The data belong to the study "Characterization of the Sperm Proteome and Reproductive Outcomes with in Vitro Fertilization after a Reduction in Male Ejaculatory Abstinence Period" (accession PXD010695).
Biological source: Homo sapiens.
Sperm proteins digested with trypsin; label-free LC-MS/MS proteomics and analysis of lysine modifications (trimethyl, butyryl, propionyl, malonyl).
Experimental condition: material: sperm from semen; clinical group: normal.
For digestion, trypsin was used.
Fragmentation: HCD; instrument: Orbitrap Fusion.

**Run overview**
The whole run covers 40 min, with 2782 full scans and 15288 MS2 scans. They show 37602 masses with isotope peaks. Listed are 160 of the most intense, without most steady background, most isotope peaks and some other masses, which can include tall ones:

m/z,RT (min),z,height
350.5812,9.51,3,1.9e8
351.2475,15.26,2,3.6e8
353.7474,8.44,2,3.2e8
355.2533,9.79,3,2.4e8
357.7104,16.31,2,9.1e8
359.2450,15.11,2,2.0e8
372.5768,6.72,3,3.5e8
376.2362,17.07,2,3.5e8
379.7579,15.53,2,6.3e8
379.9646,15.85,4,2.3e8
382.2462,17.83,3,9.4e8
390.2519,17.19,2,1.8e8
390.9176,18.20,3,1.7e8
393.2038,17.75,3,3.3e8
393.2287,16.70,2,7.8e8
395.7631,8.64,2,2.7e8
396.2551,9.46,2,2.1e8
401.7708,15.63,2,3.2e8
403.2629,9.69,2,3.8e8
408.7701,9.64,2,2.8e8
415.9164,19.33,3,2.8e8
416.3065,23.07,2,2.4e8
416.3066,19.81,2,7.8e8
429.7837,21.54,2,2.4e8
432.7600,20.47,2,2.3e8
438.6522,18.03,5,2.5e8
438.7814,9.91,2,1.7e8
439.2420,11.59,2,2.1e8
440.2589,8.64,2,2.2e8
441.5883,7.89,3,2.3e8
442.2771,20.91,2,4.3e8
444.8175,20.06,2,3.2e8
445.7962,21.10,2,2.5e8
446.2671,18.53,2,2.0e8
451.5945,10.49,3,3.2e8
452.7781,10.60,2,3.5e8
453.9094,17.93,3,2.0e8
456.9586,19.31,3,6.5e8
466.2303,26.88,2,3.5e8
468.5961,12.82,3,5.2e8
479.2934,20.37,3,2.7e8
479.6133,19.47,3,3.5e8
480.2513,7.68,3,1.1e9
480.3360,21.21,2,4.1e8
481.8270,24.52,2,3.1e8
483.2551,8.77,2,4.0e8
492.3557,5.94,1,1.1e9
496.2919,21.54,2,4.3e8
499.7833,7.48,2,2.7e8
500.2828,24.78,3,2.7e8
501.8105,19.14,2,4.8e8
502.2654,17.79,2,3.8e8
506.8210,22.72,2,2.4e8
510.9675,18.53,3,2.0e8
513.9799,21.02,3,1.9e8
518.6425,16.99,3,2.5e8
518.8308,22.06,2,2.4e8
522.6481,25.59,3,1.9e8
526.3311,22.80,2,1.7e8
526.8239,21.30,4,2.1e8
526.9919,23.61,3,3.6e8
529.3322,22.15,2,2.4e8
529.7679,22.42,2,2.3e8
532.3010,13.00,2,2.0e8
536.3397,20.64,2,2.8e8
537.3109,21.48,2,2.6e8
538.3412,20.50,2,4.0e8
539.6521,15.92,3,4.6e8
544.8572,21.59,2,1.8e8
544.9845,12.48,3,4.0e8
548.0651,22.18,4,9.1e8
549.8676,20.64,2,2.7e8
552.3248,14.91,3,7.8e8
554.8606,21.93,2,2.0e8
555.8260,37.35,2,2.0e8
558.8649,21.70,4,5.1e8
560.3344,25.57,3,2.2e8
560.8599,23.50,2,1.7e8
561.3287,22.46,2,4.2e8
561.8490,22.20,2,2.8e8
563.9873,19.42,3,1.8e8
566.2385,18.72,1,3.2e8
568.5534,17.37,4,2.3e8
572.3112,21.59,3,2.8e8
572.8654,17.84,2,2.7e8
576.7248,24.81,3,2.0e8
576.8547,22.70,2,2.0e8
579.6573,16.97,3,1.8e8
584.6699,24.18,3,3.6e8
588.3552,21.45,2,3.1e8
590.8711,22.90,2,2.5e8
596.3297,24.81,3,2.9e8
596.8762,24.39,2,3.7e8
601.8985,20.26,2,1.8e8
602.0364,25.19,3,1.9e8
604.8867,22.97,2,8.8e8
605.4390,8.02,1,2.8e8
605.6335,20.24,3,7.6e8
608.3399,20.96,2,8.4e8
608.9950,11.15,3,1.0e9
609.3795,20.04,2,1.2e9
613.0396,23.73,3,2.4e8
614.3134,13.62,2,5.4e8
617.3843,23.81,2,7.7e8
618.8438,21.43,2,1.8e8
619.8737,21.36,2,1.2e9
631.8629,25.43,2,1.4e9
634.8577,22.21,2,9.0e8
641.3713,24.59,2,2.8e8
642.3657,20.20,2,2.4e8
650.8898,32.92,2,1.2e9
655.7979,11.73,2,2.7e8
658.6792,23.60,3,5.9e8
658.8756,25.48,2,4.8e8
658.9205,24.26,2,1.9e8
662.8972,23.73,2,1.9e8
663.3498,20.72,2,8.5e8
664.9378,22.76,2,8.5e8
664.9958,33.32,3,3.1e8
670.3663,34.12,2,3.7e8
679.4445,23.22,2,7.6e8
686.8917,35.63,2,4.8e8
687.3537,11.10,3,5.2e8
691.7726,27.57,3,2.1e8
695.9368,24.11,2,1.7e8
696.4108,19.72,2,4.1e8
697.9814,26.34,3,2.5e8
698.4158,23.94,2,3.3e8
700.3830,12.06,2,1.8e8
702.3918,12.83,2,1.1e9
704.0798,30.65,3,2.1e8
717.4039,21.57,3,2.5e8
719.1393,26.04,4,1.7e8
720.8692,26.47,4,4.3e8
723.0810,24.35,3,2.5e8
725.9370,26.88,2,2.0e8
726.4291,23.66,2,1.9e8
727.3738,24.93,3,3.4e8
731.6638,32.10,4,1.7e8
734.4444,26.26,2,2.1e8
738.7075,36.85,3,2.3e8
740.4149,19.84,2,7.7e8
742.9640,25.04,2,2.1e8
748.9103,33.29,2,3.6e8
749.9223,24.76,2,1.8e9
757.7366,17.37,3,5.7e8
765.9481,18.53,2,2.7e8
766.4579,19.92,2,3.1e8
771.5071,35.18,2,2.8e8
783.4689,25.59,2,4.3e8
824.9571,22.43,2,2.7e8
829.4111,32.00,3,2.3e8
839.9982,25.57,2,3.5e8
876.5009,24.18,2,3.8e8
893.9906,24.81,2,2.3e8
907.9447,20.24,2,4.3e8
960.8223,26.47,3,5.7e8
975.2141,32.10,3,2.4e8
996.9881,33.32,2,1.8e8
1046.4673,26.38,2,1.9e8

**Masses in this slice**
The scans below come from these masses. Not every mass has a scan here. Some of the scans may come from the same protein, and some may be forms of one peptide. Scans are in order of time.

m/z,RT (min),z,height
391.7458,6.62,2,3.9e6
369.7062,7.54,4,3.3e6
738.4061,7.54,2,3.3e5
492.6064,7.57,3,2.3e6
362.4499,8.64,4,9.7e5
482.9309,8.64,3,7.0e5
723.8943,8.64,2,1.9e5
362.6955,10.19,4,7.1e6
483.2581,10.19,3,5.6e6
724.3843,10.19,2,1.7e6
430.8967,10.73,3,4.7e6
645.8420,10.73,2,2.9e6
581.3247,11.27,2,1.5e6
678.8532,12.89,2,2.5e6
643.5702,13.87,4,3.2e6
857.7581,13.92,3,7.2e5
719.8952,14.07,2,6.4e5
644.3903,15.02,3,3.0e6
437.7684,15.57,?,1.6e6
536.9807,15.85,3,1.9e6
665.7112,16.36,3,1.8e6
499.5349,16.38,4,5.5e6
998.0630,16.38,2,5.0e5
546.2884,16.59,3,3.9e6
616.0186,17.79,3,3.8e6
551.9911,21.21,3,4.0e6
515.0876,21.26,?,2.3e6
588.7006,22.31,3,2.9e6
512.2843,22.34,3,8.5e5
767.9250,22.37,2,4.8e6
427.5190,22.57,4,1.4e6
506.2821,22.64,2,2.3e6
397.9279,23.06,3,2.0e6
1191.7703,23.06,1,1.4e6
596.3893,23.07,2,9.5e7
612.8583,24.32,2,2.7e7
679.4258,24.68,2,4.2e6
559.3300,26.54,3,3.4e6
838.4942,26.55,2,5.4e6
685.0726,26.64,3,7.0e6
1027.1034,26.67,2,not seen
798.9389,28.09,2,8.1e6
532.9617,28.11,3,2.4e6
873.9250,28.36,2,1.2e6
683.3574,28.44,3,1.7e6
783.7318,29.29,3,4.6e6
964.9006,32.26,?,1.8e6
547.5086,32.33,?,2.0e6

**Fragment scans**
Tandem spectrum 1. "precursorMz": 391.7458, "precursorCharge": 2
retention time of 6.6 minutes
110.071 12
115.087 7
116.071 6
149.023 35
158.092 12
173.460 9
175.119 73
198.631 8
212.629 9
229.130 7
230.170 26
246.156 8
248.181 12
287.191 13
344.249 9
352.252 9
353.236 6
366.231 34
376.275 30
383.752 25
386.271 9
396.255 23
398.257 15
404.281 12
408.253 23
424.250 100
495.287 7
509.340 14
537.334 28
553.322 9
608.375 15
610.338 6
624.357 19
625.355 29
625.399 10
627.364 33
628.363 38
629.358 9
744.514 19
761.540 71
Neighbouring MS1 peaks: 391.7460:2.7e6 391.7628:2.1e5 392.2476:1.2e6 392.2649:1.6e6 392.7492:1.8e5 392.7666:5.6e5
Ion assignments: nothing assigned
First choice: unassigned

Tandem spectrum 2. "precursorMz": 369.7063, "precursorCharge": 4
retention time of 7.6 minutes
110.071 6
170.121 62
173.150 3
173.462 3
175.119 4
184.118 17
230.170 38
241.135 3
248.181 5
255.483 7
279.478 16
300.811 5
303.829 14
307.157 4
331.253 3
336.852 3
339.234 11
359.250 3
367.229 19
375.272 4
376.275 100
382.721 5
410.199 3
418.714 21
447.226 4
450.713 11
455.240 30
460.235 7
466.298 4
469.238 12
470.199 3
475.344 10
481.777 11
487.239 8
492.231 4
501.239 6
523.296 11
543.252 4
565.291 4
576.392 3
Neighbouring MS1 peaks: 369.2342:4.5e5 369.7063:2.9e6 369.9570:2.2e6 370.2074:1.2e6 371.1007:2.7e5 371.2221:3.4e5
Ion assignments:
y1+ +K(+229.16) 376.28
y2+ +V 475.34
y3+ +T 576.39
y6++ +DRD 481.78
b1+ +(+229.16)-H 367.23
b1++ 184.12
b5++ 450.71
b5+++ 300.81
b6++ +T 501.24
y1-NH3+ 359.25
b3-CH4SO+ 565.29
b6-H2O++ 492.23
a1+ 339.23
imm(H) 110.07
cleaved tag 230.17
First choice: (+229.16)-HM(+15.99)DRDTVK(+229.16), confident

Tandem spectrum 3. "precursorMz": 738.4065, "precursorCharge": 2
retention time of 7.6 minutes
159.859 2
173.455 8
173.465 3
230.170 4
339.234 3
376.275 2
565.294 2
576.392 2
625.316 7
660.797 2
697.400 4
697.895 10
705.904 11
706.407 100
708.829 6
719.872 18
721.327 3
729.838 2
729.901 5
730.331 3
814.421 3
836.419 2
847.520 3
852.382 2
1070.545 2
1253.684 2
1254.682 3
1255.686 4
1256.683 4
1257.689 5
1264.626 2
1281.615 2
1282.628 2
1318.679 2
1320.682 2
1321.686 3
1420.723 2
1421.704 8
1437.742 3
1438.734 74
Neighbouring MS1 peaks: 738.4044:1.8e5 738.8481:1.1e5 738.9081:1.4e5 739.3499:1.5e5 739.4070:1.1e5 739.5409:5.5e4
Ion assignments:
y1+ +K(+229.16) 376.28
y3+ +TV 576.39
y5+ +RD 847.52
b3-CH4SO+ 565.29
b5-CH4SO+ 836.42
a1+ 339.23
precursor-CH4SO++ 706.41
precursor-NH3++ 729.90
cleaved tag 230.17
First choice: (+229.16)-HM(+15.99)DRDTVK(+229.16), fairly confident

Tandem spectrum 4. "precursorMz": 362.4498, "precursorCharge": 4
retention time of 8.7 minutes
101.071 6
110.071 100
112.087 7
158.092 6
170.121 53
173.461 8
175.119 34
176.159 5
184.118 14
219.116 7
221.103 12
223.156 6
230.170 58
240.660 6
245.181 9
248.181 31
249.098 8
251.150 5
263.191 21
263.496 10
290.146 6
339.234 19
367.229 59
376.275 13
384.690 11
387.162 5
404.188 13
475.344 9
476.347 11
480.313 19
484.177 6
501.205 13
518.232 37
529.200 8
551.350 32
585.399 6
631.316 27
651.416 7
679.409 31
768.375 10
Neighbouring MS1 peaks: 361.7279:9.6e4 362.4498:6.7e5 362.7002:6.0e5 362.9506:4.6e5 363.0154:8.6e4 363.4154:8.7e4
Ion assignments:
y1+ +R 175.12
y2+ +D 290.15
y3+ +N 404.19
y4+ +N 518.23
y5+ +L 631.32
y6+ +H 768.38
y6++ 384.69
b1+ +(+229.16)-H 367.23
b1++ 184.12
b2+ +L 480.31
b2++ 240.66
b3+ +A 551.35
b4+ +Q 679.41
y1-NH3+ 158.09
y3-NH3+ 387.16
y4-NH3+ 501.21
a1+ 339.23
a4+ 651.42
int HL-CO 223.16
int HL 251.15
imm(Q) 101.07
imm(H) 110.07
imm(R-NH3) 112.09
cleaved tag 230.17
First choice: (+229.16)-HLAQHLNNDR, confident

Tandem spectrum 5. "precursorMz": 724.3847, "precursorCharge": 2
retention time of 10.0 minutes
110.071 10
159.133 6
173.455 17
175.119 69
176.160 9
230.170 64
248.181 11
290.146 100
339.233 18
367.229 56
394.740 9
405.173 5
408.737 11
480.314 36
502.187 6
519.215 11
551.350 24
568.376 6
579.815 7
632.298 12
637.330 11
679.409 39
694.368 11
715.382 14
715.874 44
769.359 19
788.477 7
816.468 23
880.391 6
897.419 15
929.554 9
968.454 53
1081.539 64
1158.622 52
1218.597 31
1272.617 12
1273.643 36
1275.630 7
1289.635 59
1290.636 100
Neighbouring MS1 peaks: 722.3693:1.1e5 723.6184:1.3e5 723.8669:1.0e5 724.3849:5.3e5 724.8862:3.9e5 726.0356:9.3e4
Relative to scan 4, this peptide measures about 0.98 Da heavier. Recurring here: scan 4's b1+, b2+, b3+, b4+, y1+ and y2+. Moved by the same mass: that scan's y3+ to 405.17, y4+ to 519.22, y5+ to 632.30, y6+ to 769.36.
Ion assignments:
y1+ +R 175.12
y2+ +D 290.15
y3+ +N(+0.98) 405.17
y4+ +N 519.22
y5+ +L 632.30
y6+ +H 769.36
y7+ +Q 897.42
y8+ +A 968.45
y9+ +L 1081.54
b1+ +(+229.16)-H 367.23
b2+ +L 480.31
b3+ +A 551.35
b4+ +Q 679.41
b5+ +H 816.47
b5++ 408.74
b6+ +L 929.55
b8+ +NN(+0.98) 1158.62
b8++ 579.82
b9+ +D 1273.64
b9++ 637.33
y4-NH3+ 502.19
y7-NH3+ 880.39
a1+ 339.23
a5+ 788.48
precursor-H2O++ 715.38
precursor-NH3++ 715.87
imm(H) 110.07
cleaved tag 230.17
First choice: (+229.16)-HLAQHLNN(+0.98)DR, confident

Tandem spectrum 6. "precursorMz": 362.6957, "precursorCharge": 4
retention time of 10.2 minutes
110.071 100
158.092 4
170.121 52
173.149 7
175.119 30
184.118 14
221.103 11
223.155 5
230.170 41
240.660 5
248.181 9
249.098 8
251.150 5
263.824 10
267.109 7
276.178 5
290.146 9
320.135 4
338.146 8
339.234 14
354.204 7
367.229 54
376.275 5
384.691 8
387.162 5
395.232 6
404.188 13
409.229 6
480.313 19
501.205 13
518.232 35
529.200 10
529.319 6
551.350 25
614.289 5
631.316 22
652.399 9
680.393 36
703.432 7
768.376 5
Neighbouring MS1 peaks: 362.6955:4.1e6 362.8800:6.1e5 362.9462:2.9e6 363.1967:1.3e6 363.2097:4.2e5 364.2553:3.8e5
Same neutral mass as scan 5, in a different charge state and at about the same time. A modification may sit on another residue here, which would move the fragments between the two sites. Recurring here: that scan's b1+, b2+, b3+, y1+ and y2+.
Ion assignments:
y1+ +R 175.12
y2+ +D 290.15
y3+ +N 404.19
y4+ +N 518.23
y5+ +L 631.32
y6+ +H 768.38
y6++ 384.69
b1+ +(+229.16)-H 367.23
b1++ 184.12
b2+ +L 480.31
b2++ 240.66
b3+ +A 551.35
b3++ 276.18
b4+ +Q(+0.98) 680.39
b5++ +H 409.23
y1-NH3+ 158.09
y3-NH3+ 387.16
y4-NH3+ 501.21
y5-NH3+ 614.29
a1+ 339.23
a4+ 652.40
int HL-CO 223.16
int HL 251.15
int Q(+0.98)H 267.11
int AQ(+0.98)H 338.15
imm(H) 110.07
cleaved tag 230.17
First choice: (+229.16)-HLAQ(+0.98)HLNNDR, confident

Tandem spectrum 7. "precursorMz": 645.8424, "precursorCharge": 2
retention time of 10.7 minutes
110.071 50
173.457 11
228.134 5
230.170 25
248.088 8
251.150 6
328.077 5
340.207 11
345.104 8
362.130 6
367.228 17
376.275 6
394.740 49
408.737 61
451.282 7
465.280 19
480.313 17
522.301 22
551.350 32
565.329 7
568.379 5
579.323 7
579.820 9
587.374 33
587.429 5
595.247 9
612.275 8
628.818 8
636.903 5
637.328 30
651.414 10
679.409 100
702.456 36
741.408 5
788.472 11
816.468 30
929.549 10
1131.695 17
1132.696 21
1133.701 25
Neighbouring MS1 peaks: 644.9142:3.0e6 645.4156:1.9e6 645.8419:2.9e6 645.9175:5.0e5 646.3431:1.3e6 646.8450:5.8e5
Relative to scan 4, the neutral mass is about 156.10 Da lighter. Shared peaks include that scan's b1+, b2+, b3+ and b4+. Shifted by that mass: that scan's y3+ to 248.09 (y2+ here), y4+ to 362.13 (y3+ here), y6+ to 612.28 (y5+ here).
Ion assignments:
y2+ +ND 248.09
y3+ +N 362.13
y5+ +HL 612.28
b1+ +(+229.16)-H 367.23
b2+ +L 480.31
b3+ +A 551.35
b4+ +Q 679.41
b4++ 340.21
b5+ +H 816.47
b5++ 408.74
b6+ +L 929.55
b6++ 465.28
b7++ +N 522.30
b8++ +N 579.32
y3-NH3+ 345.10
y5-NH3+ 595.25
a4+ 651.41
a5+ 788.47
precursor-NH3++ 637.33
int LN 228.13
int HL 251.15
imm(H) 110.07
cleaved tag 230.17
b8++ isotope 579.82
First choice: (+229.16)-HLAQHLNND, confident

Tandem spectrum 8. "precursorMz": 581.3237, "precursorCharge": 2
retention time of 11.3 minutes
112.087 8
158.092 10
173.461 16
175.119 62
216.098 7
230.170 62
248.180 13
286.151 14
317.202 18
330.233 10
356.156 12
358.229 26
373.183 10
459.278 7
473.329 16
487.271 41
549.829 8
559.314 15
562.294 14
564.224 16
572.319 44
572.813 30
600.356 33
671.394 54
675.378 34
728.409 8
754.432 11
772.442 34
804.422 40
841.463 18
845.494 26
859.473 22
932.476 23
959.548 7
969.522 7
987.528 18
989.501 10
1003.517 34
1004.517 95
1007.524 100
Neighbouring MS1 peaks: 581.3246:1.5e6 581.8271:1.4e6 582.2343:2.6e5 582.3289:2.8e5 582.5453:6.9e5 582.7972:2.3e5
Ion assignments:
y1+ +R 175.12
y5+ 562.29
y6+ +L 675.38
y7+ +E 804.42
b1+ +(+229.16)-Q 358.23
b2+ +E 487.27
b3+ +L 600.36
b4+ +A 671.39
b5+ +T 772.44
b6+ +S 859.47
b7+ +Q 987.53
y1-NH3+ 158.09
y2-NH3+ 286.15
y3-NH3+ 373.18
b5-H2O+ 754.43
b6-H2O+ 841.46
b7-H2O+ 969.52
a1+ 330.23
a2+ 459.28
precursor-H2O++ 572.32
precursor-NH3++ 572.81
int SQ 216.10
imm(R-NH3) 112.09
cleaved tag 230.17
First choice: (+229.16)-QELATSQR, confident

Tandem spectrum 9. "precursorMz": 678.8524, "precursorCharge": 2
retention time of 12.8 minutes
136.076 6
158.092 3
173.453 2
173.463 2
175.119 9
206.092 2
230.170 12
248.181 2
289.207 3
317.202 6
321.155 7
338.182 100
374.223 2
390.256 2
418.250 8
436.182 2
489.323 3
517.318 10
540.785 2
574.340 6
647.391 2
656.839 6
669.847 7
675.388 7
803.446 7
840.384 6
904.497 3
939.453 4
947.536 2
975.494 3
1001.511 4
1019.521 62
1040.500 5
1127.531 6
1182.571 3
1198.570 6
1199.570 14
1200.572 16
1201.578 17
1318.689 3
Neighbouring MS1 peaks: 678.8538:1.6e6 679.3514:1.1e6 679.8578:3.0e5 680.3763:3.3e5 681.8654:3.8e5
Ion assignments:
y1+ +R 175.12
y2+ +Y 338.18
y7+ 840.38
y8+ +V 939.45
y9+ +T 1040.50
b1+ +(+229.16)-S 317.20
b2+ +T 418.25
b3+ +V 517.32
b4+ +G 574.34
b5+ +T 675.39
b6+ +Q 803.45
b7+ +T 904.50
b8+ +D 1019.52
y1-NH3+ 158.09
y2-NH3+ 321.16
y3-NH3+ 436.18
b8-H2O+ 1001.51
a1+ 289.21
a2+ 390.26
a3+ 489.32
a5+ 647.39
precursor-H2O++ 669.85
imm(Y) 136.08
cleaved tag 230.17
First choice: (+229.16)-STVGTQTDYR, confident

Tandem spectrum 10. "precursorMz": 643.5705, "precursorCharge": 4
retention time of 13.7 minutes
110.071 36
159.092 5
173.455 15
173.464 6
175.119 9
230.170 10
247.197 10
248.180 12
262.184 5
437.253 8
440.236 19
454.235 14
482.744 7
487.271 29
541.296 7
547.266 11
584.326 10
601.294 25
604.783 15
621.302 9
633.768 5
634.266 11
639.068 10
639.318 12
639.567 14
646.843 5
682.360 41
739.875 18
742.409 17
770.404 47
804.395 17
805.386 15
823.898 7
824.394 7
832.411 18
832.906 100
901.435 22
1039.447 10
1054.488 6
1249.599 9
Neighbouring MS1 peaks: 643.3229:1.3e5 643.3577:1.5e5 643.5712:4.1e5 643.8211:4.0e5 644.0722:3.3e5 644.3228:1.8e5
Ion assignments:
y1+ +R 175.12
y10++ 646.84
y11++ +A 682.36
y12++ +N(+0.98) 739.88
y13++ +E 804.40
y14++ +G 832.91
y15++ +H 901.44
y15+++ 601.29
b2+ +(+229.16)-QE 487.27
b3+ +P 584.33
b4+ +W 770.40
b5++ +H 454.24
b6++ +G 482.74
b7++ +E 547.27
b8++ +N(+0.98) 604.78
y14-H2O++ 823.90
y14-NH3++ 824.39
a4+ 742.41
precursor-H2O++++ 639.07
precursor-NH3++++ 639.32
imm(H) 110.07
imm(W) 159.09
cleaved tag 230.17
precursor-NH3++++ isotope 639.57
First choice: (+229.16)-QEPWHGEN(+0.98)AK(+229.16)GESGQSTNR, confident

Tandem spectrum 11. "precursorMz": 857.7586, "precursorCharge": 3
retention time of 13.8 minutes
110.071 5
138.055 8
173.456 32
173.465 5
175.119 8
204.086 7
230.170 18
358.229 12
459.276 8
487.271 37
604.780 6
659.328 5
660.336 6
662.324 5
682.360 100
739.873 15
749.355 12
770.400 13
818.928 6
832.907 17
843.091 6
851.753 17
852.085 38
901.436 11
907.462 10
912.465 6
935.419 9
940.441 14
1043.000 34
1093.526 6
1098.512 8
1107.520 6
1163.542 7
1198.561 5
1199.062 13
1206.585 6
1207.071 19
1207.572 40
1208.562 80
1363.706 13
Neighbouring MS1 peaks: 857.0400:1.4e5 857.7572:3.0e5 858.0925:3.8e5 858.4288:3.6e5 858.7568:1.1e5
Same neutral mass as scan 10, in a different charge state and at about the same time. Recurring here: that scan's b2+, b4+, b8++, y1+, y11++, y12++, y14++ and y15++.
Ion assignments:
y1+ +R 175.12
y6+ 662.32
y7+ +S 749.36
y9+ +GE 935.42
y11+ +AK(+229.16) 1363.71
y11++ 682.36
y12++ +N(+0.98) 739.87
y14++ +GE 832.91
y15++ +H 901.44
y17++ +PW 1043.00
y18++ +E 1107.52
b1+ +(+229.16)-Q 358.23
b2+ +E 487.27
b4+ +PW 770.40
b5+ +H 907.46
b7+ +GE 1093.53
b8+ +N(+0.98) 1208.56
b8++ 604.78
b10++ +AK(+229.16) 818.93
y18-H2O++ 1098.51
a2+ 459.28
precursor-H2O+++ 851.75
precursor-NH3+++ 852.09
imm(H) 110.07
cleaved tag 230.17
First choice: (+229.16)-QEPWHGEN(+0.98)AK(+229.16)GESGQSTNR, confident

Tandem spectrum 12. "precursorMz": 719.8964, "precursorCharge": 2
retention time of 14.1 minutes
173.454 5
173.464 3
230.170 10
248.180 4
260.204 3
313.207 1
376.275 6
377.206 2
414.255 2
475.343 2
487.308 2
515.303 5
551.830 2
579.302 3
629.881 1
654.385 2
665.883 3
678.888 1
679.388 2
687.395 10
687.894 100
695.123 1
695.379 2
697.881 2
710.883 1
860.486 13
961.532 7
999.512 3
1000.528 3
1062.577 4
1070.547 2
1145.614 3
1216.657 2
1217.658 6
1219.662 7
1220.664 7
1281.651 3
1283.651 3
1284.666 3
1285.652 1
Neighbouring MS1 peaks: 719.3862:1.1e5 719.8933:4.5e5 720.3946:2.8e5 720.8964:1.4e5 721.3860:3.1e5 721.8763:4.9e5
Ion assignments:
y1+ +K(+229.16) 376.28
y2+ +V 475.34
y5+ +PC(+57.02)Q 860.49
y6+ +T 961.53
y7+ +T 1062.58
b1+ +(+229.16)-M(+15.99) 377.21
b3+ +TT 579.30
b2-CH4SO+ 414.26
b3-CH4SO+ 515.30
b7-CH4SO+ 999.51
precursor-CH4SO++ 687.89
precursor-H2O++ 710.88
cleaved tag 230.17
First choice: (+229.16)-M(+15.99)TTPC(+57.02)QVK(+229.16), confident

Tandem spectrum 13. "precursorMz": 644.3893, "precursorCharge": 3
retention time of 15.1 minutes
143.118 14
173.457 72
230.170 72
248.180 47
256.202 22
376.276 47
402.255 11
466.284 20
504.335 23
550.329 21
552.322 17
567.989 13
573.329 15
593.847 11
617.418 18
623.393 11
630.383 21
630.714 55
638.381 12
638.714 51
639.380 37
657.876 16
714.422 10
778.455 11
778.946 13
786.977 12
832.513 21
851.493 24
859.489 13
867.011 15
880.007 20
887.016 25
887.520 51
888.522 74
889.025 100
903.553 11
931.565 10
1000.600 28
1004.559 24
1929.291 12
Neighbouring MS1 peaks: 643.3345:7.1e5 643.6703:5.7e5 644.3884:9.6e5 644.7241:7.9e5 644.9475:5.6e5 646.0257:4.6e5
Ion assignments:
y1+ +K(+229.16) 376.28
y2+ +Q 504.34
y3+ +L 617.42
y5+ +SQ 832.51
y6+ +A 903.55
y7+ +P 1000.60
y10++ +SK(+229.16)Q 786.98
b3++ +(+229.16)-ESK(+229.16) 402.26
b4+ +Q 931.57
b4++ 466.28
b6++ +PA 550.33
b7++ +S 593.85
b8++ +Q 657.88
b9++ +L 714.42
b10++ +Q 778.46
precursor-H2O+++ 638.38
precursor-NH3+++ 638.71
cleaved tag 230.17
First choice: (+229.16)-ESK(+229.16)QPASQLQK(+229.16), confident

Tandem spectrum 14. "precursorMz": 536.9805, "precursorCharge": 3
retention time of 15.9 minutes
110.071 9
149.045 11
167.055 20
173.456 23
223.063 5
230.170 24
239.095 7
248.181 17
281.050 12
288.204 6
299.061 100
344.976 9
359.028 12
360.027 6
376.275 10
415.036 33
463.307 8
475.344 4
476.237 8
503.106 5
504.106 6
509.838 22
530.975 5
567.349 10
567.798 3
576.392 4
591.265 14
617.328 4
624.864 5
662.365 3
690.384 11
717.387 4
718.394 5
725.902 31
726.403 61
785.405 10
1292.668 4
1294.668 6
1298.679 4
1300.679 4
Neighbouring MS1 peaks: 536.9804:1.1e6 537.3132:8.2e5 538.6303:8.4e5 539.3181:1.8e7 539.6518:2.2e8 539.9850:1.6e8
Ion assignments:
y1+ +K(+229.16) 376.28
y2+ +V 475.34
y5++ +K(+229.16)GE 509.84
y6++ +D 567.35
y7++ +D 624.86
b2+ +(+229.16)-MD 476.24
b3+ +D 591.27
b6++ +K(+229.16)GE 567.80
b7++ +V 617.33
precursor-H2O+++ 530.98
cleaved tag 230.17
First choice: (+229.16)-MDDK(+229.16)GEVK(+229.16), confident

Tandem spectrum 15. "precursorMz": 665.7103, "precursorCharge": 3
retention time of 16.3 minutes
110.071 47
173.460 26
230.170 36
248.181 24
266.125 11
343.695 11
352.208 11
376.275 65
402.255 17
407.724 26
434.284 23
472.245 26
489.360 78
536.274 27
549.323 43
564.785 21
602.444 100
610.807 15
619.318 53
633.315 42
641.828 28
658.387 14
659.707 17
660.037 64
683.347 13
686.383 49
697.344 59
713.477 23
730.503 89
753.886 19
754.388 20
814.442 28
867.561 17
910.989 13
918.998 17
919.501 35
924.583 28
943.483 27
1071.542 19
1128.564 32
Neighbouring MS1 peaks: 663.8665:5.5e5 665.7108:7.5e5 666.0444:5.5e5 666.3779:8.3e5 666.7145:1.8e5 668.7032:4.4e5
Ion assignments:
y1+ +K(+229.16) 376.28
y2+ +L 489.36
y3+ +L 602.44
y4+ +Q 730.50
y5+ +H 867.56
y5++ 434.28
y6+ +G 924.58
b2+ +(+229.16)-TA 402.26
b3+ +F 549.32
b4+ +H 686.38
b4++ 343.70
b5+ +Q 814.44
b5++ 407.72
b6+ +E 943.48
b6++ 472.25
b7+ +Q 1071.54
b7++ 536.27
b8+ +G 1128.56
b8++ 564.79
b9++ +H 633.32
b10++ +Q 697.34
b11++ +L 753.89
y4-NH3+ 713.48
a4+ 658.39
precursor-H2O+++ 659.71
precursor-NH3+++ 660.04
int HQ 266.13
imm(H) 110.07
cleaved tag 230.17
b11++ isotope 754.39
First choice: (+229.16)-TAFHQEQGHQLLK(+229.16), confident

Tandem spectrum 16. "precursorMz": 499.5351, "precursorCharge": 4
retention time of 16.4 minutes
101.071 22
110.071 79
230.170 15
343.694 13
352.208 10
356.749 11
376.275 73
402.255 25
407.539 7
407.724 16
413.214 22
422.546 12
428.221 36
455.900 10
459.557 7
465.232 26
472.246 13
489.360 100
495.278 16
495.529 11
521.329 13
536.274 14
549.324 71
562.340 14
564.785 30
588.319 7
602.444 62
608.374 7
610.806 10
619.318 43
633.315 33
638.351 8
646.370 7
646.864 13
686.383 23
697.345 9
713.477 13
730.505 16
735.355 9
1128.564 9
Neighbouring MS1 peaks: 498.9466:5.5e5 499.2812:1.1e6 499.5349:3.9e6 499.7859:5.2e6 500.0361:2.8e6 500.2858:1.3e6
Same neutral mass as scan 15, at another charge and at about the same time. The peaks in common include scan 15's b8+, b8++, b9++, b10++, y1+, y2+, y3+ and y4+.
Ion assignments:
y1+ +K(+229.16) 376.28
y2+ +L 489.36
y3+ +L 602.44
y4+ +Q 730.51
b2+ +(+229.16)-TA 402.26
b3+ +F 549.32
b4+ +H 686.38
b4++ 343.69
b5++ +Q 407.72
b6++ +E 472.25
b7++ +Q 536.27
b8+ +G 1128.56
b8++ 564.79
b9++ +H 633.32
b9+++ 422.55
b10++ +Q 697.35
b10+++ 465.23
y4-NH3+ 713.48
y9-H2O++ 646.37
y9-NH3++ 646.86
a3+ 521.33
precursor-NH3++++ 495.28
imm(Q) 101.07
imm(H) 110.07
cleaved tag 230.17
precursor-NH3++++ isotope 495.53
First choice: (+229.16)-TAFHQEQGHQLLK(+229.16), confident

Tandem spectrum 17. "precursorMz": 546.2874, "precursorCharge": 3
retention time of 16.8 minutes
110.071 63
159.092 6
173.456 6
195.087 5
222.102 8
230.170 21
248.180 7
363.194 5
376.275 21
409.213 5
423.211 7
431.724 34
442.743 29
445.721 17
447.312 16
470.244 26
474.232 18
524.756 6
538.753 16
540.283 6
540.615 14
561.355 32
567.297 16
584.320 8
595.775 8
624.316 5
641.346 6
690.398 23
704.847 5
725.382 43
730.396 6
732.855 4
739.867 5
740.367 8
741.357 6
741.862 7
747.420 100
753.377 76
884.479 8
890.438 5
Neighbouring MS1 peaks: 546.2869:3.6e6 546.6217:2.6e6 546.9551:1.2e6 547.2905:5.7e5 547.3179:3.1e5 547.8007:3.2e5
Ion assignments:
y1+ +K(+229.16) 376.28
y2+ +A 447.31
y3+ +N 561.36
y4+ +E 690.40
y5+ +G 747.42
y6+ +H 884.48
y6++ 442.74
b2+ +(+229.16)-Q(-17.03)E 470.24
b3+ +P 567.30
b4+ +W 753.38
b5+ +H 890.44
b5++ 445.72
b6++ +G 474.23
b7++ +E 538.75
b8++ +N 595.78
y5-NH3+ 730.40
a4+ 725.38
precursor-H2O+++ 540.28
precursor-NH3+++ 540.62
int HG 195.09
imm(H) 110.07
imm(W) 159.09
cleaved tag 230.17
First choice: (+229.16)-Q(-17.03)EPWHGENAK(+229.16), leaning

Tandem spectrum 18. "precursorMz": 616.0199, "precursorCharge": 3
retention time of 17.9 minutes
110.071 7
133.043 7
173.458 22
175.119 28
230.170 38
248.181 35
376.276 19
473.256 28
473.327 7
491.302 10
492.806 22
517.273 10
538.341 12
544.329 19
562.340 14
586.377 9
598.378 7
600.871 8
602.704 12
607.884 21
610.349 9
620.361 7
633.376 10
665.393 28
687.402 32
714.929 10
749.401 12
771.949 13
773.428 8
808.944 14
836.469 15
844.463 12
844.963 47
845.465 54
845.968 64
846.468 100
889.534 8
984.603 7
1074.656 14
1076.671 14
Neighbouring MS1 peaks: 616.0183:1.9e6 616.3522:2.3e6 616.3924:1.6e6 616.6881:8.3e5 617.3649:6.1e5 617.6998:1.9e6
Ion assignments:
y1+ +R 175.12
y4+ +VNE 517.27
y10++ 687.40
y12++ +GD 773.43
b3+ +(+229.16)-AGD 473.26
b7++ 544.33
b8++ +L 600.87
b9++ +E 665.39
b10++ +V 714.93
b11++ +N 771.95
b12++ +E 836.47
precursor-NH3+++ 610.35
cleaved tag 230.17
First choice: (+229.16)-AGDTGVK(+229.16)LEVNER, confident

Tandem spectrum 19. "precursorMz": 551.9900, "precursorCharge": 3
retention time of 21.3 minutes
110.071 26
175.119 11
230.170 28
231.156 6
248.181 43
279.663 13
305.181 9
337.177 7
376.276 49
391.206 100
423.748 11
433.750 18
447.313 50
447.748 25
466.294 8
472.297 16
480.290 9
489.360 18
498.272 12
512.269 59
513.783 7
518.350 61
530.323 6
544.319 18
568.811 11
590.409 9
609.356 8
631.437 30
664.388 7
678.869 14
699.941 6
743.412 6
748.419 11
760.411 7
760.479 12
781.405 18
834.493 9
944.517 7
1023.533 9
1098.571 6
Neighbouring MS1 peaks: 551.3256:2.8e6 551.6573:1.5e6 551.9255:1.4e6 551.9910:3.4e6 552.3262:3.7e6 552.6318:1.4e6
Ion assignments:
y1+ +K(+229.16) 376.28
y2+ +A 447.31
y3+ +A 518.35
y4+ +L 631.44
y5+ +E 760.48
b2+ +(+229.16)-IE 472.30
b3+ +H 609.36
b3++ 305.18
b5+ +GD 781.41
b5++ 391.21
b6++ +L 447.75
b7+ +E 1023.53
b7++ 512.27
b8++ +L 568.81
imm(H) 110.07
cleaved tag 230.17
First choice: (+229.16)-IEHGDLELAAK(+229.16), confident

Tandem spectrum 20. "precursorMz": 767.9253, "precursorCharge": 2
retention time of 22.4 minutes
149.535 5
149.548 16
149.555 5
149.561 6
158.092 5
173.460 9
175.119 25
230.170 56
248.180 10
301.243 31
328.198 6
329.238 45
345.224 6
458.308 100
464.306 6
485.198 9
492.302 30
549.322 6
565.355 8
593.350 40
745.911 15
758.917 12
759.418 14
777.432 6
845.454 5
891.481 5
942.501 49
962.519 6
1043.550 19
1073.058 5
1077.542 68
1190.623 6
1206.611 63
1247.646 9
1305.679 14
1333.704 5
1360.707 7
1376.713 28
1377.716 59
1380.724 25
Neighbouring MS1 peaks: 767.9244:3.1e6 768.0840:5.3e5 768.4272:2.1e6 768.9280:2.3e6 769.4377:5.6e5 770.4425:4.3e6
Ion assignments:
y1+ +R 175.12
y3+ +GL 345.22
y4+ +I 458.31
y8+ 845.45
y9+ +P 942.50
y10+ +T 1043.55
y11+ +Y 1206.61
b1+ +(+229.16)-V 329.24
b2+ +Y 492.30
b3+ +T 593.35
b5+ +PS 777.43
b6+ +N 891.48
b7+ +A 962.52
b8+ +D 1077.54
b9+ +I 1190.62
b10+ +G 1247.65
y1-NH3+ 158.09
y3-NH3+ 328.20
a1+ 301.24
a2+ 464.31
a3+ 565.36
precursor-H2O++ 758.92
precursor-NH3++ 759.42
int PSNAD 485.20
cleaved tag 230.17
First choice: (+229.16)-VYTPSNADIGLR, confident

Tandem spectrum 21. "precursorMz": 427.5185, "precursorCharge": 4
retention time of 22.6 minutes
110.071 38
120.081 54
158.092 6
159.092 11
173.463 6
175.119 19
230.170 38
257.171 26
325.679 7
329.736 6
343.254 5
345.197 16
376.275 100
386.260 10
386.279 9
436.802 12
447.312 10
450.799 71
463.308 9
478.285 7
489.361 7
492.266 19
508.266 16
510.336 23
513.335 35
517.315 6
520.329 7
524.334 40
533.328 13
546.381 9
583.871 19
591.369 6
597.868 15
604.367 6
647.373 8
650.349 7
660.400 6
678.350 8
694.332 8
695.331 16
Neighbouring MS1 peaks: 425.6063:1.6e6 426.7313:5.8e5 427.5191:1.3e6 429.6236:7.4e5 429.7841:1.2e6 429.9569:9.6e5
Ion assignments:
y1+ +K(+229.16) 376.28
y2+ +H 513.34
y2++ 257.17
y3+ +F 660.40
b2++ +(+229.16)-AK(+229.16) 329.74
b3++ +L 386.28
b4++ +E 450.80
b5++ +F 524.33
b6++ +F 597.87
imm(H) 110.07
imm(F) 120.08
cleaved tag 230.17
First choice: (+229.16)-AK(+229.16)LEFFHK(+229.16), confident

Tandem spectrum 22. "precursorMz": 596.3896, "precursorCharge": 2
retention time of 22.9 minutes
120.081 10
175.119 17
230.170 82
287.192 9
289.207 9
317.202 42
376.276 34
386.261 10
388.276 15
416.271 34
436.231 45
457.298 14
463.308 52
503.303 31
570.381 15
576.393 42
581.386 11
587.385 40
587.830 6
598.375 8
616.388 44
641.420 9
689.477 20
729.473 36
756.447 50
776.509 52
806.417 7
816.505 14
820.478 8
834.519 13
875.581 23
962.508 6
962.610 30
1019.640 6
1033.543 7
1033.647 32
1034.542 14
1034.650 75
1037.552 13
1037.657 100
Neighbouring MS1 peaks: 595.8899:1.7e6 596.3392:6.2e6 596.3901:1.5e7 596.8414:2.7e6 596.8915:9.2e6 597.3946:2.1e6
Ion assignments:
y1+ +K(+229.16) 376.28
y2+ +S 463.31
y3+ +L 576.39
y4+ +L 689.48
y5+ +S 776.51
y6+ +V 875.58
b1+ +(+229.16)-S 317.20
b2+ +V 416.27
b3+ +S 503.30
b4+ +L 616.39
b5+ +L 729.47
b6+ +S 816.51
b4-H2O+ 598.38
a1+ 289.21
a2+ 388.28
precursor-H2O++ 587.39
cleaved tag 230.17
First choice: (+229.16)-SVSLLSK(+229.16), fairly confident

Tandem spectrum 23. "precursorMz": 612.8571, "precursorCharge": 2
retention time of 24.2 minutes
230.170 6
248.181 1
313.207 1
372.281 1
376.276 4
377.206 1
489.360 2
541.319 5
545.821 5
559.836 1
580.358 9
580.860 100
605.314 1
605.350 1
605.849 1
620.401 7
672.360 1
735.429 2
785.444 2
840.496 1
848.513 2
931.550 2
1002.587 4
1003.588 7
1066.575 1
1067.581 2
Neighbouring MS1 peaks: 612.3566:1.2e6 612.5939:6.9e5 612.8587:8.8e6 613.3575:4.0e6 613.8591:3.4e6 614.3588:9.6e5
Ion assignments:
y1+ +K(+229.16) 376.28
y5+ 735.43
y6+ +L 848.51
b1+ +(+229.16)-M(+15.99) 377.21
precursor-CH4SO++ 580.86
cleaved tag 230.17
First choice: (+229.16)-M(+15.99)LSGNTK(+229.16), leaning

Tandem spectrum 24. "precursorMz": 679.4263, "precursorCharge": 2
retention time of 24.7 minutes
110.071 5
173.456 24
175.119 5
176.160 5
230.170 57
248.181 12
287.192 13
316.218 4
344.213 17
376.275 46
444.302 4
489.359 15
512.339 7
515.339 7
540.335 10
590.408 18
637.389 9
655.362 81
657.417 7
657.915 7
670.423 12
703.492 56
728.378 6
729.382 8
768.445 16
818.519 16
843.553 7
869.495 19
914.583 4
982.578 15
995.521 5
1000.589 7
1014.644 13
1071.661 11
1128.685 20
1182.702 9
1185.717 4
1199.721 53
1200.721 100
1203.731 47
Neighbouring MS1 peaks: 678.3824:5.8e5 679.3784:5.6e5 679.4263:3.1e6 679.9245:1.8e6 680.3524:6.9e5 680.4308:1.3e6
Ion assignments:
y1+ +K(+229.16) 376.28
y2+ +L 489.36
y3+ +T 590.41
y4+ +L 703.49
y5+ +D 818.52
y7+ +PV 1014.64
y8+ +G 1071.66
b1+ +(+229.16)-G 287.19
b2+ +G 344.21
b4+ +PV 540.34
b5+ +D 655.36
b6+ +L 768.45
b7+ +T 869.50
b8+ +L 982.58
a2+ 316.22
a4+ 512.34
precursor-H2O++ 670.42
cleaved tag 230.17
First choice: (+229.16)-GGPVDLTLK(+229.16), confident

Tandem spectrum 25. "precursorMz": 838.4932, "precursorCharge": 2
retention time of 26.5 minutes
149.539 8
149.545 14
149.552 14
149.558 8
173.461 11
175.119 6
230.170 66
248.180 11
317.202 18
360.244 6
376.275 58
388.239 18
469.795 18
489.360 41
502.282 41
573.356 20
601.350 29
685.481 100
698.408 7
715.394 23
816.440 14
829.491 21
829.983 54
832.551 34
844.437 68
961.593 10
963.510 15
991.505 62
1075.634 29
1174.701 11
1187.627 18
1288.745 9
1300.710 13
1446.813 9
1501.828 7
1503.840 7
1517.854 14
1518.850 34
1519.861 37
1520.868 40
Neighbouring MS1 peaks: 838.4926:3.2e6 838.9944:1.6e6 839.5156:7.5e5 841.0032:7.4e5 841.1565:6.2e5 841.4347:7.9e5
Ion assignments:
y1+ +K(+229.16) 376.28
y2+ +L 489.36
y4+ +PV 685.48
y5+ +F 832.55
y6+ +E 961.59
y7+ +N 1075.63
y8+ +V 1174.70
y9+ +N 1288.75
b1+ +(+229.16)-S 317.20
b2+ +A 388.24
b3+ +N 502.28
b4+ +V 601.35
b5+ +N 715.39
b6+ +E 844.44
b7+ +F 991.51
b9+ +PV 1187.63
b10+ +L 1300.71
a2+ 360.24
a4+ 573.36
a6+ 816.44
a7+ 963.51
precursor-H2O++ 829.49
precursor-NH3++ 829.98
cleaved tag 230.17
First choice: (+229.16)-SANVNEFPVLK(+229.16), confident

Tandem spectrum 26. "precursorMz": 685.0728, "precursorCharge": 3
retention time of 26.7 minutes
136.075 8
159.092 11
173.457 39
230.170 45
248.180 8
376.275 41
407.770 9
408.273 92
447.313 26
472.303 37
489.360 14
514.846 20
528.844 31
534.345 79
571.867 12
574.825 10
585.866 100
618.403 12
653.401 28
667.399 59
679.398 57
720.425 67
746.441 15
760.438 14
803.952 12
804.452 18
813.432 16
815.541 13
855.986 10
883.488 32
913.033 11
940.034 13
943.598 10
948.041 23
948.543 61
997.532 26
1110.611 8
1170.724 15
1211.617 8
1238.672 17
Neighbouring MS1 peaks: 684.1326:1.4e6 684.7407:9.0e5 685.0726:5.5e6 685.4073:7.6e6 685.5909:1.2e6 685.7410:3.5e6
Ion assignments:
y1+ +K(+229.16) 376.28
y2+ +A 447.31
y3+ +S 534.35
y4+ +W 720.43
y5+ +Y 883.49
y6+ +N 997.53
y7+ +L 1110.61
y8+ +Q 1238.67
y10++ +K(+229.16)D 855.99
b3+ +(+229.16)-IK(+229.16)D 815.54
b3++ 408.27
b4+ +Q 943.60
b4++ 472.30
b5++ +L 528.84
b6+ +N 1170.72
b6++ 585.87
b7++ +Y 667.40
b8++ +W 760.44
b9++ +S 803.95
precursor-NH3+++ 679.40
imm(Y) 136.08
imm(W) 159.09
cleaved tag 230.17
b9++ isotope 804.45
First choice: (+229.16)-IK(+229.16)DQLNYWSAK(+229.16), confident

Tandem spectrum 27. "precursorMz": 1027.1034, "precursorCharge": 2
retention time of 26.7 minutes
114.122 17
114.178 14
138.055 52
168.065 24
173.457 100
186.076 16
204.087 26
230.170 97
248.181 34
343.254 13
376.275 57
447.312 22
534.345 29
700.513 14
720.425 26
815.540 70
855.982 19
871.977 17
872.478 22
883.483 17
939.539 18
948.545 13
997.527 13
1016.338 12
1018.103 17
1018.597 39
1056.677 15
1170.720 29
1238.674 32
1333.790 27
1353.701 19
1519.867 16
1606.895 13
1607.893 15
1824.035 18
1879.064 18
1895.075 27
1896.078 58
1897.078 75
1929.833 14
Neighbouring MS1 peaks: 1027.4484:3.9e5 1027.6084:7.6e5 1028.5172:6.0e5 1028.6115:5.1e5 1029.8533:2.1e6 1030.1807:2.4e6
The same neutral mass as scan 26, at another charge and at about the same time. Recurring here: scan 26's y1+, y2+, y3+, y4+, y5+, y6+, y8+ and y10++.
Ion assignments:
y1+ +K(+229.16) 376.28
y2+ +A 447.31
y3+ +S 534.35
y4+ +W 720.43
y5+ +Y 883.48
y6+ +N 997.53
y8+ +QL 1238.67
y9+ +D 1353.70
y10++ +K(+229.16) 855.98
b1+ +(+229.16)-I 343.25
b2+ +K(+229.16) 700.51
b3+ +D 815.54
b5+ +QL 1056.68
b6+ +N 1170.72
b7+ +Y 1333.79
b8+ +W 1519.87
b9+ +S 1606.90
precursor-H2O++ 1018.10
precursor-NH3++ 1018.60
cleaved tag 230.17
b9+ isotope 1607.89
First choice: (+229.16)-IK(+229.16)DQLNYWSAK(+229.16), confident

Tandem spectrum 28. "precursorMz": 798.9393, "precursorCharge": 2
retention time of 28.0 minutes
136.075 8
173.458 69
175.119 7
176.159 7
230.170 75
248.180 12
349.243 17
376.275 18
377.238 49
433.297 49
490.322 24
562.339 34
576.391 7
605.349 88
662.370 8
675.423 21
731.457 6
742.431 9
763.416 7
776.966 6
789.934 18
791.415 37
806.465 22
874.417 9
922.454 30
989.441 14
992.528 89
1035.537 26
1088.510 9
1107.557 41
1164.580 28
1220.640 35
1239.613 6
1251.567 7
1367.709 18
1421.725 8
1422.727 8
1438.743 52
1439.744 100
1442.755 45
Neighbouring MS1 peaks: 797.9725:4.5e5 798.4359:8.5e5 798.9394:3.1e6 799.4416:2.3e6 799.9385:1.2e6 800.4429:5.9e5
Ion assignments:
y1+ +K(+229.16) 376.28
y2+ +G 433.30
y3+ +E 562.34
y4+ +I 675.42
y5+ +M 806.47
y7+ +GE 992.53
y8+ +D 1107.56
y9+ +I 1220.64
b1+ +(+229.16)-F 377.24
b2+ +I 490.32
b3+ +D 605.35
b4+ +G 662.37
b5+ +E 791.42
b6+ +M 922.45
b7+ +I 1035.54
b8+ +E 1164.58
a1+ 349.24
a5+ 763.42
precursor-H2O++ 789.93
cleaved tag 230.17
First choice: (+229.16)-FIDGEMIEGK(+229.16), confident

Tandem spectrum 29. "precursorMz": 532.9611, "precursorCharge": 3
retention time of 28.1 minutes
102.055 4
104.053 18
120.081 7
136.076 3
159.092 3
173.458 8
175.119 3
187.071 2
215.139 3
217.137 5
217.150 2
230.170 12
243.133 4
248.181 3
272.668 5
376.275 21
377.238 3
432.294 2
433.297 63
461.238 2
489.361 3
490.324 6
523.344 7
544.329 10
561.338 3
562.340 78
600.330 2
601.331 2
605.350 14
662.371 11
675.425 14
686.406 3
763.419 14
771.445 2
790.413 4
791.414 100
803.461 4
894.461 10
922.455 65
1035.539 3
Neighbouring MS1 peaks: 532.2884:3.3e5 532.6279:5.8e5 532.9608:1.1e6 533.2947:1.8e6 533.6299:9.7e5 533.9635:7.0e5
The same neutral mass as scan 28, at another charge and at about the same time. Shared peaks include that scan's b4+, b5+, b6+, b7+, y1+, y2+, y3+ and y4+.
Ion assignments:
y1+ +K(+229.16) 376.28
y2+ +G 433.30
y2++ 217.15
y3+ +E 562.34
y4+ +I 675.43
b1+ +(+229.16)-F 377.24
b2+ +I 490.32
b3+ +D 605.35
b4+ +G 662.37
b5+ +E 791.41
b6+ +M 922.46
b7+ +I 1035.54
y3-H2O+ 544.33
y3-H2O++ 272.67
a5+ 763.42
a6+ 894.46
int GE 187.07
int IE-CO 215.14
int IE 243.13
imm(E) 102.06
imm(M) 104.05
imm(F) 120.08
cleaved tag 230.17
First choice: (+229.16)-FIDGEMIEGK(+229.16), confident

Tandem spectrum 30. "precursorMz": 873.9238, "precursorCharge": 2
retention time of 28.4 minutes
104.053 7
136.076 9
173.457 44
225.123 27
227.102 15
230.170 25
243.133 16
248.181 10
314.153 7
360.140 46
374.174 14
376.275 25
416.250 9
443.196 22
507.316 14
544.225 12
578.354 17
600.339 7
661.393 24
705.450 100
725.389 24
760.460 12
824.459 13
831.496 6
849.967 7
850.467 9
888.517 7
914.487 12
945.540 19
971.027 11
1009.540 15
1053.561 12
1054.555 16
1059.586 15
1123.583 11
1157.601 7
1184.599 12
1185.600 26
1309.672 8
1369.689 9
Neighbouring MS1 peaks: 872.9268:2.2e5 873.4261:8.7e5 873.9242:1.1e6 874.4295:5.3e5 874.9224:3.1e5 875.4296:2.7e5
Ion assignments:
y1+ +K(+229.16) 376.28
y2+ +M 507.32
y3+ +A 578.35
y4+ +M(+15.99) 725.39
y5+ +V 824.46
y8+ +GGA 1009.54
y9+ +N 1123.58
b2+ +(+42.01)-SI 243.13
b3+ +M 374.17
y4-CH4SO+ 661.39
y5-CH4SO+ 760.46
y6-CH4SO+ 831.50
y7-CH4SO+ 888.52
y8-CH4SO+ 945.54
y9-CH4SO+ 1059.59
y11-CH4SO+ 1309.67
b2-H2O+ 225.12
b4-H2O+ 443.20
imm(M) 104.05
imm(Y) 136.08
cleaved tag 230.17
First choice: (+42.01)-SIMSYNGGAVM(+15.99)AMK(+229.16), confident

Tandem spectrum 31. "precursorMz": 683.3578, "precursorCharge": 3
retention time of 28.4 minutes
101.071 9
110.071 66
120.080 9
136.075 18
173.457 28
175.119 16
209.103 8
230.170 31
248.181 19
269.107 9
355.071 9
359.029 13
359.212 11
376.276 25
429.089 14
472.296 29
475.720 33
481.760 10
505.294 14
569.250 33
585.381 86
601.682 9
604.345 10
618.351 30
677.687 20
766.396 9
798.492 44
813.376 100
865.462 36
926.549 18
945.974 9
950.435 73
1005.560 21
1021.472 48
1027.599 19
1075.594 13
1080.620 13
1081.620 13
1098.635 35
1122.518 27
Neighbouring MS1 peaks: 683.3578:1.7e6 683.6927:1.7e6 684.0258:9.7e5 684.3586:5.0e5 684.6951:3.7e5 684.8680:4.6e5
Ion assignments:
y1+ +R 175.12
y4+ +AC(+57.02)Y 569.25
y6+ +ML 813.38
y7+ +H 950.44
y7++ 475.72
y8+ +A 1021.47
y9+ +T 1122.52
b1+ +(+229.16)-E 359.21
b2+ +I 472.30
b3+ +L 585.38
b5+ +VN 798.49
b6+ +Q 926.55
b7+ +T 1027.60
b8+ +A 1098.64
b9++ +H 618.35
b8-H2O+ 1080.62
precursor-NH3+++ 677.69
int AH 209.10
int HM 269.11
imm(Q) 101.07
imm(H) 110.07
imm(Y) 136.08
cleaved tag 230.17
b8-H2O+ isotope 1081.62
First choice: (+229.16)-EILVNQTAHMLAC(+57.02)YR, confident

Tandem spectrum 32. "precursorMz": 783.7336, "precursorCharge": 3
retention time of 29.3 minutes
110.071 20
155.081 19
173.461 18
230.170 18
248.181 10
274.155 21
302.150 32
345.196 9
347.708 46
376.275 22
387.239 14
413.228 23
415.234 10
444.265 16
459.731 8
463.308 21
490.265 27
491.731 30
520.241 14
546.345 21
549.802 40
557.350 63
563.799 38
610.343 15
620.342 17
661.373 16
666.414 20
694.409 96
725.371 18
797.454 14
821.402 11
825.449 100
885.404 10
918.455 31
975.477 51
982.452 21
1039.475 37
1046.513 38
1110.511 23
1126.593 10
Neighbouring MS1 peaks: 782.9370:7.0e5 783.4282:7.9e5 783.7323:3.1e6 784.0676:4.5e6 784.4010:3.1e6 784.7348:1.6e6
Ion assignments:
y1+ +K(+229.16) 376.28
y2+ +S 463.31
y3+ +M(+15.99) 610.34
y4+ +D 725.37
y5+ +C(+57.02) 885.40
y6+ +P 982.45
y6++ 491.73
y7+ +G 1039.48
y7++ 520.24
y8+ +A 1110.51
b1+ +(+229.16)-D 345.20
b2+ +V 444.27
b3+ +L 557.35
b4+ +H 694.41
b4++ 347.71
b5+ +M 825.45
b5++ 413.23
b7++ +PG 490.27
b8+ +F 1126.59
b8++ 563.80
b9++ +L 620.34
y3-CH4SO+ 546.35
y4-CH4SO+ 661.37
y5-CH4SO+ 821.40
y6-CH4SO+ 918.46
y6-CH4SO++ 459.73
y7-CH4SO+ 975.48
y8-CH4SO+ 1046.51
a4+ 666.41
a5+ 797.45
int PG 155.08
int PGF 302.15
int PGFL 415.23
imm(H) 110.07
cleaved tag 230.17
First choice: (+229.16)-DVLHMPGFLAGPC(+57.02)DM(+15.99)SK(+229.16), confident

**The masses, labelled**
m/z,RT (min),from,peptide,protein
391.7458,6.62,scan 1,unknown,-
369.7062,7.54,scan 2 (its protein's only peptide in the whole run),(+229.16)-HM(+15.99)DRDTVK(+229.16),SPMIP8 (rests on one peptide)
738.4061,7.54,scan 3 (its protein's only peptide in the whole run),(+229.16)-HM(+15.99)DRDTVK(+229.16),SPMIP8 (rests on one peptide)
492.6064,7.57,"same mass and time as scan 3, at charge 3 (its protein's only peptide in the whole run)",(+229.16)-HM(+15.99)DRDTVK(+229.16),SPMIP8 (rests on one peptide)
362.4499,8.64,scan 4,(+229.16)-HLAQHLNNDR,SEMG1
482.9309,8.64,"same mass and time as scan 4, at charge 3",(+229.16)-HLAQHLNNDR,SEMG1
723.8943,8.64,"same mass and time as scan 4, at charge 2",(+229.16)-HLAQHLNNDR,SEMG1
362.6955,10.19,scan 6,(+229.16)-HLAQ(+0.98)HLNNDR,SEMG1
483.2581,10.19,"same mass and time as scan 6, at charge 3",(+229.16)-HLAQ(+0.98)HLNNDR,SEMG1
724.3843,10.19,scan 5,(+229.16)-HLAQHLNN(+0.98)DR,SEMG1
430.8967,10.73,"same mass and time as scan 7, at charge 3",(+229.16)-HLAQHLNND,SEMG1
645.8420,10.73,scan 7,(+229.16)-HLAQHLNND,SEMG1
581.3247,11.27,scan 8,(+229.16)-QELATSQR,HIP1
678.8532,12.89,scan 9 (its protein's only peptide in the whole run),(+229.16)-STVGTQTDYR,CFAP91 (rests on one peptide)
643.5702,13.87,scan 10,(+229.16)-QEPWHGEN(+0.98)AK(+229.16)GESGQSTNR,SEMG1
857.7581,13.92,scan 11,(+229.16)-QEPWHGEN(+0.98)AK(+229.16)GESGQSTNR,SEMG1
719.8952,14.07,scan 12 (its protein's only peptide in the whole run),(+229.16)-M(+15.99)TTPC(+57.02)QVK(+229.16),ANKRD45 (rests on one peptide)
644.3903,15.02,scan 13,(+229.16)-ESK(+229.16)QPASQLQK(+229.16),IMMT
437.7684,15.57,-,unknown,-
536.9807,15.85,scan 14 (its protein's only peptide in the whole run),(+229.16)-MDDK(+229.16)GEVK(+229.16),RMC1 (rests on one peptide)
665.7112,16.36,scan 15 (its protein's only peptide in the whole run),(+229.16)-TAFHQEQGHQLLK(+229.16),TPMT (rests on one peptide)
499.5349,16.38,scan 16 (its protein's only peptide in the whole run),(+229.16)-TAFHQEQGHQLLK(+229.16),TPMT (rests on one peptide)
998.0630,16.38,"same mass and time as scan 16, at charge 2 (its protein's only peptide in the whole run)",(+229.16)-TAFHQEQGHQLLK(+229.16),TPMT (rests on one peptide)
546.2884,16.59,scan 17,(+229.16)-Q(-17.03)EPWHGENAK(+229.16) (uncertain),"SEMG1, if the peptide is right"
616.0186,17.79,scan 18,(+229.16)-AGDTGVK(+229.16)LEVNER,HIP1
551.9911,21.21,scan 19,(+229.16)-IEHGDLELAAK(+229.16),IMMT
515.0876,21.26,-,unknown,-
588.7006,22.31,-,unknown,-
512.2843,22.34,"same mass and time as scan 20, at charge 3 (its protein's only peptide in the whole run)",(+229.16)-VYTPSNADIGLR,PDE12 (rests on one peptide)
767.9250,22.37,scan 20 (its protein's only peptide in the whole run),(+229.16)-VYTPSNADIGLR,PDE12 (rests on one peptide)
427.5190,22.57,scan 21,(+229.16)-AK(+229.16)LEFFHK(+229.16),CHUK
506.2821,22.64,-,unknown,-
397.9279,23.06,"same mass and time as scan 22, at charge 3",(+229.16)-SVSLLSK(+229.16),TMEM190 (or a close relative)
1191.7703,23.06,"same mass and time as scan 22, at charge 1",(+229.16)-SVSLLSK(+229.16),TMEM190 (or a close relative)
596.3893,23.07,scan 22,(+229.16)-SVSLLSK(+229.16),TMEM190 (or a close relative)
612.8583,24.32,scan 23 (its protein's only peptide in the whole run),(+229.16)-M(+15.99)LSGNTK(+229.16) (uncertain),"R3HCC1L, if the peptide is right (rests on one peptide)"
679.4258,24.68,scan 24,(+229.16)-GGPVDLTLK(+229.16),CHUK
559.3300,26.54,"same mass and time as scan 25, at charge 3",(+229.16)-SANVNEFPVLK(+229.16),CSE1L
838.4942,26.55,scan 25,(+229.16)-SANVNEFPVLK(+229.16),CSE1L
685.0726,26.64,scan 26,(+229.16)-IK(+229.16)DQLNYWSAK(+229.16),MICAL1
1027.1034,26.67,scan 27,(+229.16)-IK(+229.16)DQLNYWSAK(+229.16),MICAL1
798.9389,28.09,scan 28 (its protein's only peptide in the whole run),(+229.16)-FIDGEMIEGK(+229.16),SETD7 (rests on one peptide)
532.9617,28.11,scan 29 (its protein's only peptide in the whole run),(+229.16)-FIDGEMIEGK(+229.16),SETD7 (rests on one peptide)
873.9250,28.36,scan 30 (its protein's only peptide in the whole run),(+42.01)-SIMSYNGGAVM(+15.99)AMK(+229.16),PSMB3 (rests on one peptide)
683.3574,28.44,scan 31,(+229.16)-EILVNQTAHMLAC(+57.02)YR,SEC24D
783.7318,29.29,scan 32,(+229.16)-DVLHMPGFLAGPC(+57.02)DM(+15.99)SK(+229.16),TMEM190
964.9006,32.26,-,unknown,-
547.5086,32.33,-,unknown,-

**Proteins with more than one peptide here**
- Scans 4, 5, 6, 7, 10 and 11: 3 peptides of Semenogelin-1 (SEMG1, P04279). These scans cover residues 395-413 and 448-457 of its 462 residues. Scan 17 may belong here too.
- Scans 8 and 18: 2 peptides of Huntingtin-interacting protein 1 (HIP1, O00291). These scans cover residues 540-547 and 810-822 of its 1037 residues.
- Scans 13 and 19: 2 peptides of MICOS complex subunit MIC60 (IMMT, Q16891). These scans cover residues 120-130 and 698-708 of its 758 residues.
- Scans 21 and 24: 2 peptides of Inhibitor of nuclear factor kappa-B kinase subunit alpha (CHUK, O15111). These scans cover residues 288-296 and 478-485 of its 745 residues.
- Scans 22 and 32: 2 peptides of Transmembrane protein 190 (TMEM190, Q8WZ59). These scans cover residues 108-131 of its 177 residues. 1 of the peptides could also come from a close relative.